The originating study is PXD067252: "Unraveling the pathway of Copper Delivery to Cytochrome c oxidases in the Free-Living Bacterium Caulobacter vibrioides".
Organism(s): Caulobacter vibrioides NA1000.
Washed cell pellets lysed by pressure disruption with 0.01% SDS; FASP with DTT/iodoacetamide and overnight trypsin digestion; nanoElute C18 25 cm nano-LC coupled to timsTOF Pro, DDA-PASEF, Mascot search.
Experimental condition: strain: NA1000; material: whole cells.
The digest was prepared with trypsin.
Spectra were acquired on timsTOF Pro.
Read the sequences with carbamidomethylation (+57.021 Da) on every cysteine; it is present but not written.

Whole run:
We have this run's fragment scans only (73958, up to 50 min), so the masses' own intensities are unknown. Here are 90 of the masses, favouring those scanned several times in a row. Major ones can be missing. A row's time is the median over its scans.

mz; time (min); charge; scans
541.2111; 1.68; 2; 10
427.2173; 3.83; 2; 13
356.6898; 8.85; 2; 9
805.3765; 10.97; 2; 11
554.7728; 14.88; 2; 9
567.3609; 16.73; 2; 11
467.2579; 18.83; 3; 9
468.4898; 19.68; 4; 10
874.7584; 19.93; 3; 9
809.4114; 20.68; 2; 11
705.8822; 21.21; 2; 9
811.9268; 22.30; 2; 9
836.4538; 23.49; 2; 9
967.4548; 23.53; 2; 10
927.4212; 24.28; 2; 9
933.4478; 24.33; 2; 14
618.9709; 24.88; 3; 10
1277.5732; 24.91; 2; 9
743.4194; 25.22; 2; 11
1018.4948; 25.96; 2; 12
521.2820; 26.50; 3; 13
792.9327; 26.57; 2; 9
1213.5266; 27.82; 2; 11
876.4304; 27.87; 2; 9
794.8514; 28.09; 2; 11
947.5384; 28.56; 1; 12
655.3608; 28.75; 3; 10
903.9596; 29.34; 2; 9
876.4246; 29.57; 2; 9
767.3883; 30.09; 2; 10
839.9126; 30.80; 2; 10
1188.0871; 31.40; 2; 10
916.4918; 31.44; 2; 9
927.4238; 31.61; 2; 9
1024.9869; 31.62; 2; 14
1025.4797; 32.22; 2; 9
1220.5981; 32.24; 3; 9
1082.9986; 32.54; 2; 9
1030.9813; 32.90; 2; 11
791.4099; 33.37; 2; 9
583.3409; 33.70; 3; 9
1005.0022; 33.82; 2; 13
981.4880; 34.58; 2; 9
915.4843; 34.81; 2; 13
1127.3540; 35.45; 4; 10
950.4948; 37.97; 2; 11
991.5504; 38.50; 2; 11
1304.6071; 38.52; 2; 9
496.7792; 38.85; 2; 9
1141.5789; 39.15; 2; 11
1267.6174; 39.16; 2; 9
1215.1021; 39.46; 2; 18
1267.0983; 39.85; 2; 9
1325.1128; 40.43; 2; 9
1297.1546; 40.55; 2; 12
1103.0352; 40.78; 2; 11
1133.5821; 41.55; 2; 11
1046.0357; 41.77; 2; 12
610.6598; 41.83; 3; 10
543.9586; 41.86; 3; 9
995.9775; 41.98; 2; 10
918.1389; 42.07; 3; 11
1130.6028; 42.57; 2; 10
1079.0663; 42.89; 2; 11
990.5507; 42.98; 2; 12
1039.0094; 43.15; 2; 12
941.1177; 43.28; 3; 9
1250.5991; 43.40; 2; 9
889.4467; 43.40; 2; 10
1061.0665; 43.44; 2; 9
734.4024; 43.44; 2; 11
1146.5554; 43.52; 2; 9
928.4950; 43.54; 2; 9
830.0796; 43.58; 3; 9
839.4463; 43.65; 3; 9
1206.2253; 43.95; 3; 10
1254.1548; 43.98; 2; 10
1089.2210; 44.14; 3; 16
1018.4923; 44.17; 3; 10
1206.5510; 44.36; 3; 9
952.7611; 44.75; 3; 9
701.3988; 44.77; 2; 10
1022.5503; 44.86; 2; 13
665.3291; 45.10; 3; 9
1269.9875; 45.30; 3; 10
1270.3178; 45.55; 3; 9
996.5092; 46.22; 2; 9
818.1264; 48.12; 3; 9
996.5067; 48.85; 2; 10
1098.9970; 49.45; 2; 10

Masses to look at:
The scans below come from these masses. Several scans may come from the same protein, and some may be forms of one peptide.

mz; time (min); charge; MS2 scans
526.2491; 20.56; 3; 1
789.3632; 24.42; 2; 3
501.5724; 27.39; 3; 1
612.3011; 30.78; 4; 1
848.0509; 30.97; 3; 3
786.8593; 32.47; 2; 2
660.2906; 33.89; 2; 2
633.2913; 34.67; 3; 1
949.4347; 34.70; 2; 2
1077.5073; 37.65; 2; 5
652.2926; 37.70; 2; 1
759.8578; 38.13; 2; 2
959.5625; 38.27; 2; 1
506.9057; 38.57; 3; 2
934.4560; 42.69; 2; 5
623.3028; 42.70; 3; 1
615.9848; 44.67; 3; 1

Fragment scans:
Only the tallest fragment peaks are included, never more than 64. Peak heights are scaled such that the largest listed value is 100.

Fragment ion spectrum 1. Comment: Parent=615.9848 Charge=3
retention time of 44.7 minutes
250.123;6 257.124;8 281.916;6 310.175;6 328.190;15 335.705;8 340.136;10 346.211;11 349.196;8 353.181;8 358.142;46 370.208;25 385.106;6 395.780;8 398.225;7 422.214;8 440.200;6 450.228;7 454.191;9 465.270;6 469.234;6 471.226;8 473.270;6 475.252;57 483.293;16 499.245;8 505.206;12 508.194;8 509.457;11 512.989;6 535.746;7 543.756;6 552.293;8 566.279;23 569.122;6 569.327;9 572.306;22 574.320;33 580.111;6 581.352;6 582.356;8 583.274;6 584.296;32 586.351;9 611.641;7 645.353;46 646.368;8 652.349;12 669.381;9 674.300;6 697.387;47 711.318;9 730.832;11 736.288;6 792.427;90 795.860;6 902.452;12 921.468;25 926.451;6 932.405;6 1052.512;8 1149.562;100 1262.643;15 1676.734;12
Best candidate: DVLQQLPMEFAVEAQK
Match probability: 99%
Also possible: none in contention
Peak assignments:
257.124  internal QQ
310.175  b3-H2O
328.190  b3
340.136  internal PME-H2O
346.211  y3
358.142  internal PME
370.208  internal LQQ
471.226  internal LPME
475.252  y4
483.293  internal LQQL
566.279  y10-H2O(2+)
574.320  y5
584.296  b5
645.353  y6
697.387  b6
792.427  y7
921.468  y8
1052.512  y9
1149.562  y10
1262.643  y11

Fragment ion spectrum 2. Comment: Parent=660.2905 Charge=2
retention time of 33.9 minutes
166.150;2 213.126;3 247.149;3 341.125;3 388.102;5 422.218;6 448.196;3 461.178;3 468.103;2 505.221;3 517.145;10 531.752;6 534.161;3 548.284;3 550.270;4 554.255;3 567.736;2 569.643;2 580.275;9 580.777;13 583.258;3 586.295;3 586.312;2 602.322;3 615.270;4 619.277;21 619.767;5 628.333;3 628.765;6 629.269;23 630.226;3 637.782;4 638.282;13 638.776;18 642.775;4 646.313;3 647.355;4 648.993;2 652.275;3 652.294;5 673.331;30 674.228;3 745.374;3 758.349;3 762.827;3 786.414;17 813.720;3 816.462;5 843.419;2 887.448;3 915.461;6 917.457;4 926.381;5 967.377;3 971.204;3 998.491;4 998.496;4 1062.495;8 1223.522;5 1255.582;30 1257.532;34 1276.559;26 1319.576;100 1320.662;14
Best candidate: CPM[Oxidation]ELSTYFR
Match probability: 99%
Also possible: none in contention
Peak assignments:
531.752  y8(2+)
534.161  b4
580.275  y9(2+)
583.258  b5-CH4SO
586.295  y4
673.331  y5
786.414  y6
915.461  y7
998.496  y8-CH4SO
1062.495  y8
1319.576  p

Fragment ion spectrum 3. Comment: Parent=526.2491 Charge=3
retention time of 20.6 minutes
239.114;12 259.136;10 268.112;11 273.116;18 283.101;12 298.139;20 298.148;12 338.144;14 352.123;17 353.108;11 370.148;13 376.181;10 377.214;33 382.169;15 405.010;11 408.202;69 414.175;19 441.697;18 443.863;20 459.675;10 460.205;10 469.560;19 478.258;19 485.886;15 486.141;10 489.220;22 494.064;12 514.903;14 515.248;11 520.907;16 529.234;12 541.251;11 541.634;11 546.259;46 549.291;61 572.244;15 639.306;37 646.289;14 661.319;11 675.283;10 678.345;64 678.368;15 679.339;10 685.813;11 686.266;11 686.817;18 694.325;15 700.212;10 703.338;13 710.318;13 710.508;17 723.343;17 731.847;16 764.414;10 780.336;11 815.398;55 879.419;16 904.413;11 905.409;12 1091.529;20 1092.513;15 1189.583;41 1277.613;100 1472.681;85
Best candidate: NGQSVFEHEATTTR
Match probability: 99%
Also possible: none in contention
Peak assignments:
259.136  y2-NH3
273.116  internal GQS
283.101  b3-NH3
338.144  internal HEA
377.214  y3
408.202  y7(2+)
414.175  internal FEH
441.697  b8-NH3(2+)
478.258  y4
546.259  y9(2+)
549.291  y5
639.306  y11(2+)
661.319  y6-NH3
678.345  y6
694.325  y12-H2O(2+)
703.338  y12(2+)
723.343  y13-NH3(2+)
731.847  y13(2+)
815.398  y7
1091.529  y9
1277.613  y11

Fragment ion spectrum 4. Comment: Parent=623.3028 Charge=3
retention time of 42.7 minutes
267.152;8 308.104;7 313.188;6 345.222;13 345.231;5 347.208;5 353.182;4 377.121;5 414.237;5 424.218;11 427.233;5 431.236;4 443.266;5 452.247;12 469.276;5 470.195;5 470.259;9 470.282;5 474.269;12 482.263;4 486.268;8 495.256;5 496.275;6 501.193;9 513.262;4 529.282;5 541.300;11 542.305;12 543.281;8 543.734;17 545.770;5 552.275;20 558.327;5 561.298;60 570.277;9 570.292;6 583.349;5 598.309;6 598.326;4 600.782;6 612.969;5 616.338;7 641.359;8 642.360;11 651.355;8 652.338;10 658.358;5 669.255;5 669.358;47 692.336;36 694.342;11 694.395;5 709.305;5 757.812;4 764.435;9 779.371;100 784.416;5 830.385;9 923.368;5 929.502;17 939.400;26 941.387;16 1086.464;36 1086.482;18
Best candidate: ELAQAGVIFCSMSEAVR
Match probability: 99%
Also possible: none in contention
Peak assignments:
308.104  internal FC
313.188  internal LAQ
345.222  y3
424.218  b4-H2O
474.269  y4
495.256  b5-H2O
513.262  b5
543.281  y5-H2O
543.734  y9(2+)
552.275  b6-H2O
561.298  y5
570.292  b6
641.359  a7
651.355  b7-H2O
652.338  b7-NH3
669.358  b7
692.336  y6
764.435  b8-H2O
779.371  y7
929.502  b9
939.400  y8
1086.464  y9

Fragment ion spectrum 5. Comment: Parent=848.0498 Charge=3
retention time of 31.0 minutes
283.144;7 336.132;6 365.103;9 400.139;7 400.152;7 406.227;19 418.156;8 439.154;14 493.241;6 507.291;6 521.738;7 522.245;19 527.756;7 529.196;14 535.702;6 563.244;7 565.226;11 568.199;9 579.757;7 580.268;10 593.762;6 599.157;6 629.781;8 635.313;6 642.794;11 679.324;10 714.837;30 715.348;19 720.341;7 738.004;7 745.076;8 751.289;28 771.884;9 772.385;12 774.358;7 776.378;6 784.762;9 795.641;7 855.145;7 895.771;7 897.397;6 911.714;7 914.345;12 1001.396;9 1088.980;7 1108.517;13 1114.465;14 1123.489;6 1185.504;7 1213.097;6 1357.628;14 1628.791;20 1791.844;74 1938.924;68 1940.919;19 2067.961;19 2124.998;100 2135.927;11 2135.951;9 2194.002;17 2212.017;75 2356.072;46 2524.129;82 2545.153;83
Best candidate: GEGSSGEFYSIAVTN[Deamidated]GHQQADTGTK
Match probability: 70%
Also possible: GEGSSGEFYSIAVTNGHQ[Deamidated]QADTGTK (confidence 15%); another sequence or form (confidence 15%)
Positional isomers that this scan does not fully resolve.
Peak assignments for the first candidate:
400.152  b5-H2O
406.227  y4
418.156  b5
493.241  y9(2+)
629.781  y12(2+)
679.324  y13(2+)
714.837  y14(2+)
720.341  y7
751.289  b8
914.345  b9
1001.396  b10
1114.465  b11
1185.504  b12
1357.628  y13
1628.791  y16
1791.844  y17
1938.924  y18
2067.961  y19
2124.998  y20
2194.002  y21-H2O
2212.017  y21
2356.072  y23

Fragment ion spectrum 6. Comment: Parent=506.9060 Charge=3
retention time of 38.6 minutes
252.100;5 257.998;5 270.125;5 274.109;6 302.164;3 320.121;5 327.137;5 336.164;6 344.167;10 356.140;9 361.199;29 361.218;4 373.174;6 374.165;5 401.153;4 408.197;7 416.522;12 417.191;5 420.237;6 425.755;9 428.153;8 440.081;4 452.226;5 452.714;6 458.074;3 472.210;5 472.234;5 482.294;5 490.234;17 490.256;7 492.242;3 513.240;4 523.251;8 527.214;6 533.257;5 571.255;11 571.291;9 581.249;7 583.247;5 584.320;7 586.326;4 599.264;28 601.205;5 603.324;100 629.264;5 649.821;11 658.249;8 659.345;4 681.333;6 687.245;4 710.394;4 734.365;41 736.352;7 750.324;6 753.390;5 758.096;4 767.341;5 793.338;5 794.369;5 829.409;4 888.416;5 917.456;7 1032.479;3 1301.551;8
Best candidate: KDEPEWMLEWR
Match probability: 99%
Also possible: none in contention
Peak assignments:
302.164  y4(2+)
344.167  y2-NH3
356.140  b3-NH3
361.199  y2
373.174  b3
472.234  y3-H2O
490.234  y3
571.255  b9-NH3(2+)
581.249  b5-H2O
599.264  b5
603.324  y4
734.365  y5
767.341  b6-H2O
1032.479  y7-NH3

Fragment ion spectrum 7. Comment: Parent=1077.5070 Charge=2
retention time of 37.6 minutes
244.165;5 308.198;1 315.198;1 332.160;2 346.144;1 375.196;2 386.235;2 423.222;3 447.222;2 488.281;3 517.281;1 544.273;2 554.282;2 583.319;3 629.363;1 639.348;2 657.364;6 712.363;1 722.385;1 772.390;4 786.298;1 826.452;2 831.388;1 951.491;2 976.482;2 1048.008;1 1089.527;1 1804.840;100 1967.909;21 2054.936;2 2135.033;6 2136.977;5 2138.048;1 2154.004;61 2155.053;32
Best candidate: VSYPPIDYQDTYYYAAPK
Match probability: 99%
Also possible: none in contention
Peak assignments:
244.165  y2
308.198  internal PPI
315.198  y3
332.160  b3-H2O
386.235  y4
423.222  internal PPID
447.222  b4
544.273  b5
629.363  a6
639.348  b6-H2O
657.364  b6
712.363  y6
772.390  b7
976.482  y8
1804.840  y15
1967.909  y16
2054.936  y17
2154.004  p

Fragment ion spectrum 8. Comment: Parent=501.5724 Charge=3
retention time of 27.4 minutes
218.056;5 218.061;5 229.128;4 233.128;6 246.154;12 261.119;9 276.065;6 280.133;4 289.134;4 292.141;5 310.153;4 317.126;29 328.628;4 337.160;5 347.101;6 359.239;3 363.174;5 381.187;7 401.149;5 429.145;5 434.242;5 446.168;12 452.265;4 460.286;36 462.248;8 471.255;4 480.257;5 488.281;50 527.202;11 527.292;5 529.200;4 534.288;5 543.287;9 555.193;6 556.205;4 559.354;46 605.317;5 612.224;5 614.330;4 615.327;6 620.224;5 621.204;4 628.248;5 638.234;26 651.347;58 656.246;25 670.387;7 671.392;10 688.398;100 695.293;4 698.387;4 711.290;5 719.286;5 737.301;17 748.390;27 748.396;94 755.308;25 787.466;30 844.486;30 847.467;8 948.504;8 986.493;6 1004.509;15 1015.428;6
Best candidate: DCAAHTVPYIEAR
Match probability: 99%
Also possible: none in contention
Peak assignments:
229.128  y2-NH3
246.154  y2
276.065  b2
328.628  b6(2+)
347.101  b3
381.187  internal AAHT
471.255  y4-NH3
488.281  y4
527.202  a5
534.288  y9-H2O(2+)
543.287  y9(2+)
555.193  b5
605.317  y11-H2O(2+)
614.330  y11(2+)
628.248  a6
638.234  b6-H2O
651.347  y5
656.246  b6
737.301  b7-H2O
748.396  y6
755.308  b7
847.467  y7
948.504  y8
1015.428  b9

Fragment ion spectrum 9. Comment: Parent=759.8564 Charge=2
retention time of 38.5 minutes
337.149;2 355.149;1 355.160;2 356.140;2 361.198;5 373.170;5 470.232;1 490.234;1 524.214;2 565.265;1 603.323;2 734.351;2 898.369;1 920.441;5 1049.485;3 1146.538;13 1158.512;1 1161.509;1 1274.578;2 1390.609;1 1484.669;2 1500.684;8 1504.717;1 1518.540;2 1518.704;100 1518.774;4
The same neutral mass as scan 6, at another charge and at about the same time. Shared peaks include scan 6's b3, y2, y3 and y4.
Best candidate: KDEPEWMLEWR
Match probability: 99%
Also possible: none in contention
Peak assignments:
355.160  b3-H2O
356.140  b3-NH3
361.198  y2
373.170  b3
490.234  y3
565.265  y8-NH3(2+)
603.323  y4
898.369  b7-H2O
920.441  y6
1049.485  y7
1146.538  y8
1158.512  b9
1390.609  y10
1518.704  p

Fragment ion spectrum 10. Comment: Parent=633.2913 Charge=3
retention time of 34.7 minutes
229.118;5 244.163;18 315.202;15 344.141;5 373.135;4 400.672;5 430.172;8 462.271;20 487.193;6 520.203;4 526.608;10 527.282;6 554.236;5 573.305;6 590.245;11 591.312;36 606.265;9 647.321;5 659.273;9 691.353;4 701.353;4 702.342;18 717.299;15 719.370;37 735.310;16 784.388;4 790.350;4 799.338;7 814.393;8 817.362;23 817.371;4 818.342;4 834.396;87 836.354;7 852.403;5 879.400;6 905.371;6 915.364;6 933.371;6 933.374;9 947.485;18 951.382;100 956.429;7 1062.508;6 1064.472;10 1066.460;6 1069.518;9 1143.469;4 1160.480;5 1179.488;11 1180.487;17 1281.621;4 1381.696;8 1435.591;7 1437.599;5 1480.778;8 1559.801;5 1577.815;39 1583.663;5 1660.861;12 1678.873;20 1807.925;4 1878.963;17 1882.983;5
Best candidate: YEHGFTTDIDQEFAPK
Match probability: 99%
Also possible: none in contention
Peak assignments:
229.118  internal DI
244.163  y2
315.202  y3
373.135  internal DQE
430.172  b3
462.271  y4
487.193  b4
520.203  internal DQEF
573.305  y5-H2O
590.245  b10(2+)
591.312  y5
702.342  y6-NH3
717.299  b6-H2O
719.370  y6
735.310  b6
817.371  y7-NH3
818.342  b7-H2O
834.396  y7
836.354  b7
933.374  b8-H2O
947.485  y8
951.382  b8
1062.508  y9
1064.472  b9
1179.488  b10
1583.663  b13
Likely also present: AFTPVVNVIGDHATYHR/3 at m/z 633.00, with y5 647.321, y6 784.388, y8 956.429, y9 1069.518, y12 1381.696, y14 1577.815, y15 1678.873

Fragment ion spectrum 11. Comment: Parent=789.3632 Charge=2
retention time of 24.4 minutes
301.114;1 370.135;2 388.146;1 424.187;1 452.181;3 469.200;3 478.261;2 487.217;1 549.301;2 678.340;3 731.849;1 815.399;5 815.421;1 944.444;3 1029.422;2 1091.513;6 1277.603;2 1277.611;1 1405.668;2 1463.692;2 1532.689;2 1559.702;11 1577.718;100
Against scan 3, the neutral mass is about 0.99 Da heavier. The peaks in common include scan 3's y4, y5, y6, y7, y9, y11 and y13(2+).
Best candidate: N[Deamidated]GQSVFEHEATTTR
Match probability: 99%
Also possible: none in contention
Peak assignments:
301.114  b3
370.135  b4-H2O
388.146  b4
469.200  b5-H2O
478.261  y4
487.217  b5
549.301  y5
678.340  y6
731.849  y13(2+)
815.399  y7
944.444  y8
1029.422  b9
1091.513  y9
1277.611  y11
1405.668  y12
1577.718  p

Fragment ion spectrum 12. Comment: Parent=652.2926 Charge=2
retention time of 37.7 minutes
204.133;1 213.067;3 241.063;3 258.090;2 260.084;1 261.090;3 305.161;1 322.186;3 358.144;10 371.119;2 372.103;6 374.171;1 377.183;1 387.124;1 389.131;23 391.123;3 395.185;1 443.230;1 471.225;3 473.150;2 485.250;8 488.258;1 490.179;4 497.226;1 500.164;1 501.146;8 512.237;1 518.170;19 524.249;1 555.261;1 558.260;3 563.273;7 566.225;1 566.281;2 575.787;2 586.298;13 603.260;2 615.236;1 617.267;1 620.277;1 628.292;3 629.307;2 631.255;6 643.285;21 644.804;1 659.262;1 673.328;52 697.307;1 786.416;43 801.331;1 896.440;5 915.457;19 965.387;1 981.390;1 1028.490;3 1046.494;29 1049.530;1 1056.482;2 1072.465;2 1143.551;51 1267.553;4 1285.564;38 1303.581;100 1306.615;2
Compared with scan 2, this peptide measures about 16.00 Da lighter. Shared peaks include scan 2's y4, y5, y6 and y7. Moved by the same mass: that scan's b4 to 518.170, y8 to 1046.494.
Best candidate: CPMELSTYFR
Match probability: 99%
Also possible: none in contention
Peak assignments:
258.090  b2
261.090  internal ME
305.161  y2-NH3
322.186  y2
358.144  internal PME
371.119  b3-H2O
374.171  internal MEL
389.131  b3
471.225  internal PMEL
485.250  y3
490.179  a4
500.164  b4-H2O
518.170  b4
558.260  internal PMELS
563.273  y9-H2O(2+)
586.298  y4
603.260  a5
631.255  b5
643.285  p-H2O(2+)
673.328  y5
786.416  y6
801.331  b7-H2O
915.457  y7
1028.490  y8-H2O
1046.494  y8
1143.551  y9
1303.581  p

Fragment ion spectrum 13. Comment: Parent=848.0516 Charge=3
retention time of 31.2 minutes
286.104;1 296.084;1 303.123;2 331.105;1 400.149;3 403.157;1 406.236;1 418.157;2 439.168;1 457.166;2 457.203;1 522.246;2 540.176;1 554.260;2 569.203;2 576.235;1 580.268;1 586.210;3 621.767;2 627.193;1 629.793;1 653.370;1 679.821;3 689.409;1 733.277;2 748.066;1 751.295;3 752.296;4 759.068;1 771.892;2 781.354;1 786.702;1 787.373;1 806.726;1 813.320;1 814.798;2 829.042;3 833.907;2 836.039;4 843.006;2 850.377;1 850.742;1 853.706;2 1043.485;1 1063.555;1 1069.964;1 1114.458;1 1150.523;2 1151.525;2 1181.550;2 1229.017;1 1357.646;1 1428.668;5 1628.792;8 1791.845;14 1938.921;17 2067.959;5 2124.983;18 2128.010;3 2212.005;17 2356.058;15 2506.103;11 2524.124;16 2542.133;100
Best candidate: GEGSSGEFYSIAVTNGHQ[Deamidated]QADTGTK
Match probability: 45%
Also possible: GEGSSGEFYSIAVTNGHQQ[Deamidated]ADTGTK (confidence 40%); GEGSSGEFYSIAVTN[Deamidated]GHQQADTGTK (confidence 10%)
Positional isomers that this scan does not fully resolve.
Peak assignments for the first candidate:
400.149  b5-H2O
406.236  y4
418.157  b5
457.166  b6-H2O
522.246  y10(2+)
586.210  b7-H2O
629.793  y12(2+)
733.277  b8-H2O
751.295  b8
829.042  y24(3+)
1043.485  y10
1114.458  b11
1357.646  y13
1428.668  y14
1628.792  y16
1791.845  y17
1938.921  y18
2067.959  y19
2124.983  y20
2212.005  y21
2356.058  y23
2542.133  p

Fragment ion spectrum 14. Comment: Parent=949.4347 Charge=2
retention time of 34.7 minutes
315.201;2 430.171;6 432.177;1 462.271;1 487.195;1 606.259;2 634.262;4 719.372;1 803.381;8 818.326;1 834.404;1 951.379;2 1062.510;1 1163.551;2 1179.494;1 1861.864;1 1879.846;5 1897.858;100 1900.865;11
Same neutral mass as scan 10, in a different charge state and at about the same time. Shared peaks include scan 10's b4, b8, b10, y3, y4, y6, y7 and y9.
Best candidate: YEHGFTTDIDQEFAPK
Match probability: 99%
Also possible: none in contention
Peak assignments:
315.201  y3
430.171  b3
462.271  y4
487.195  b4
634.262  b5
719.372  y6
803.381  y14(2+)
834.404  y7
951.379  b8
1062.510  y9
1163.551  y10
1179.494  b10
1897.858  p

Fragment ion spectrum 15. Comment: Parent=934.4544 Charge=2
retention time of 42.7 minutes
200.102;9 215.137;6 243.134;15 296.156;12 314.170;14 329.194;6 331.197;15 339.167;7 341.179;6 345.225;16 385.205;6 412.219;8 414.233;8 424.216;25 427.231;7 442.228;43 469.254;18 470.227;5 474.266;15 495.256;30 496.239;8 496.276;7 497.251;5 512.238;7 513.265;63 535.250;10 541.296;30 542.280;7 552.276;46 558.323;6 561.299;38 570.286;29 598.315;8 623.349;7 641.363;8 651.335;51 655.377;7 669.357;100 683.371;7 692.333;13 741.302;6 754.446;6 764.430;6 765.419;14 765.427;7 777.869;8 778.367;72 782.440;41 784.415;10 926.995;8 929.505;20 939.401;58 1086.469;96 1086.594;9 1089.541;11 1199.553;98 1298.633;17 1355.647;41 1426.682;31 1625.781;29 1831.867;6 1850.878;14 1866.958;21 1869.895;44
Same neutral mass as scan 4, in a different charge state and at about the same time. The peaks in common include scan 4's b7, b9, y3, y4, y5, y6, y8 and y9.
Best candidate: ELAQAGVIFCSMSEAVR
Match probability: 99%
Also possible: none in contention
Peak assignments:
200.102  internal AQ
215.137  a2
243.134  b2
296.156  b3-H2O
314.170  b3
345.225  y3
414.233  a4
424.216  b4-H2O
442.228  b4
474.266  y4
495.256  b5-H2O
496.239  b5-NH3
513.265  b5
552.276  b6-H2O
561.299  y5
570.286  b6
641.363  a7
669.357  b7
692.333  y6
754.446  a8
764.430  b8-H2O
765.419  b8-NH3
777.869  y14(2+)
782.440  b8
929.505  b9
939.401  y8
1086.469  y9
1089.541  b10
1199.553  y10
1298.633  y11
1355.647  y12
1426.682  y13
1625.781  y15

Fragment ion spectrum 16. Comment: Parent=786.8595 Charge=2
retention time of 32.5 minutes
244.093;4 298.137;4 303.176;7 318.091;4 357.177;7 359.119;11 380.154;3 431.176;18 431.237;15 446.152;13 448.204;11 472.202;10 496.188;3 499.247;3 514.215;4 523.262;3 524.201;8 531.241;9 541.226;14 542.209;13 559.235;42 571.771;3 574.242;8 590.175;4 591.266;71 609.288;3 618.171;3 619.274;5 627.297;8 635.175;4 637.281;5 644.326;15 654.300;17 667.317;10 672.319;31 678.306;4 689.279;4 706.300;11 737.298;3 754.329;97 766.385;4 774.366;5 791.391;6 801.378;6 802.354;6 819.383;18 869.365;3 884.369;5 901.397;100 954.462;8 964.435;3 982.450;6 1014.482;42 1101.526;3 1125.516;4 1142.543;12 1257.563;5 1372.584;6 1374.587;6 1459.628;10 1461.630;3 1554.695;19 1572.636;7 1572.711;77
Best candidate: LSDDQLFYCQQR
Match probability: 99%
Also possible: none in contention
Peak assignments:
244.093  internal DQ
298.137  b3-H2O
303.176  y2
318.091  internal SDD
357.177  internal DQL
359.119  internal DDQ
431.176  b4
431.237  y3
446.152  internal SDDQ
472.202  internal DDQL
531.241  a5
541.226  b5-H2O
542.209  b5-NH3
559.235  b5
571.771  y8(2+)
574.242  y4-NH3
591.266  y4
644.326  a6
654.300  b6-H2O
672.319  b6
737.298  y5-NH3
754.329  y5
791.391  a7
801.378  b7-H2O
802.354  b7-NH3
819.383  b7
884.369  y6-NH3
901.397  y6
964.435  b8-H2O
982.450  b8
1014.482  y7
1125.516  y8-NH3
1142.543  y8
1257.563  y9
1372.584  y10
1459.628  y11
1572.711  p

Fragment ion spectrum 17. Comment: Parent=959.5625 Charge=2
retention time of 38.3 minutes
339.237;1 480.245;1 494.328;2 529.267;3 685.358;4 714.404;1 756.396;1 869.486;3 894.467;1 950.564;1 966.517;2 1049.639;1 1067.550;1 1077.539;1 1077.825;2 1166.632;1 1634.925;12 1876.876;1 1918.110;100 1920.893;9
Best candidate: LGIPLKEQAVLAGVEGAPR
Match probability: 90%
Also possible: none in contention
Peak assignments:
494.328  b5
529.267  y5
685.358  y7
756.396  y8
869.486  y9
950.564  b9
1049.639  b10
1634.925  y16
1918.110  p

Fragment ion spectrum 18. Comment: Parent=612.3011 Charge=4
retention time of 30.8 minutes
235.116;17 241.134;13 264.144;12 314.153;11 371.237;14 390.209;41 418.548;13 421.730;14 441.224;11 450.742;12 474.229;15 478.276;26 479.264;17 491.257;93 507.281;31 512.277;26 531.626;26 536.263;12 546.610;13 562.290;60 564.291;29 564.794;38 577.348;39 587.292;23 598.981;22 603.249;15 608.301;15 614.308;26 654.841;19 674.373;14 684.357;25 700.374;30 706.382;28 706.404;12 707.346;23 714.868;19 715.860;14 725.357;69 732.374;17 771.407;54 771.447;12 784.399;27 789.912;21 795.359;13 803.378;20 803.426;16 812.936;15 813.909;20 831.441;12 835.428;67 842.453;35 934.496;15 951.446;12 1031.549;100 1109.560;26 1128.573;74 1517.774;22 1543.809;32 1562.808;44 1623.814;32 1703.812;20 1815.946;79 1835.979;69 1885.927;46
Best candidate: ERFPGIAAPHKEDICYATTNR
Match probability: 90%
Also possible: none in contention
Peak assignments:
390.209  y3
421.730  b8(2+)
474.229  y4-NH3
491.257  y4
562.290  y5
587.292  b5
700.374  b6
707.346  y6-H2O
715.860  b13-H2O(2+)
725.357  y6
771.407  b7
842.453  b8
1543.809  b14-H2O
1703.812  b15-H2O
Likely also present: ATVVHGHTPVEEVFVGR/3 at m/z 611.99, with y4 478.276, y5 577.348, y6 706.382, y7 835.428, y8 934.496, y9 1031.549, b11 1128.573, y14 1562.808

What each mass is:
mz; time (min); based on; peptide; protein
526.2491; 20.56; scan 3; NGQSVFEHEATTTR; sufB
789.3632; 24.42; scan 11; N[Deamidated]GQSVFEHEATTTR; sufB
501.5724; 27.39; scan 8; DCAAHTVPYIEAR; sufB
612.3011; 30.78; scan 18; ERFPGIAAPHKEDICYATTNR; ispH
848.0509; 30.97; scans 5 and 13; GEGSSGEFYSIAVTN[Deamidated]GHQQADTGTK (site uncertain); sufB
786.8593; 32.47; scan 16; LSDDQLFYCQQR; sufB
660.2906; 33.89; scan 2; CPM[Oxidation]ELSTYFR; sufB
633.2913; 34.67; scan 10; YEHGFTTDIDQEFAPK; sufB
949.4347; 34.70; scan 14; YEHGFTTDIDQEFAPK; sufB
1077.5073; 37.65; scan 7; VSYPPIDYQDTYYYAAPK; sufB
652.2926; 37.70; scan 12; CPMELSTYFR; sufB
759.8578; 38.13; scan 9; KDEPEWMLEWR; sufB
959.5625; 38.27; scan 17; LGIPLKEQAVLAGVEGAPR; sufB
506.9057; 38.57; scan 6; KDEPEWMLEWR; sufB
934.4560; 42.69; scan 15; ELAQAGVIFCSMSEAVR; sufB
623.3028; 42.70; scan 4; ELAQAGVIFCSMSEAVR; sufB
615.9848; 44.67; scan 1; DVLQQLPMEFAVEAQK; sufB

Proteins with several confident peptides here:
- Scans 1, 2, 3, 4, 5, 6, 7, 8, 9, 10, 11, 12, 13, 14, 15, 16 and 17: 11 peptides of ABC transporter-associated protein SufB (sufB, A0A0H3C9H3). These scans cover residues 17-32, 46-56, 74-91, 113-131, 150-166, 209-218, 330-354, 407-445 and 463-478 of its 489 residues.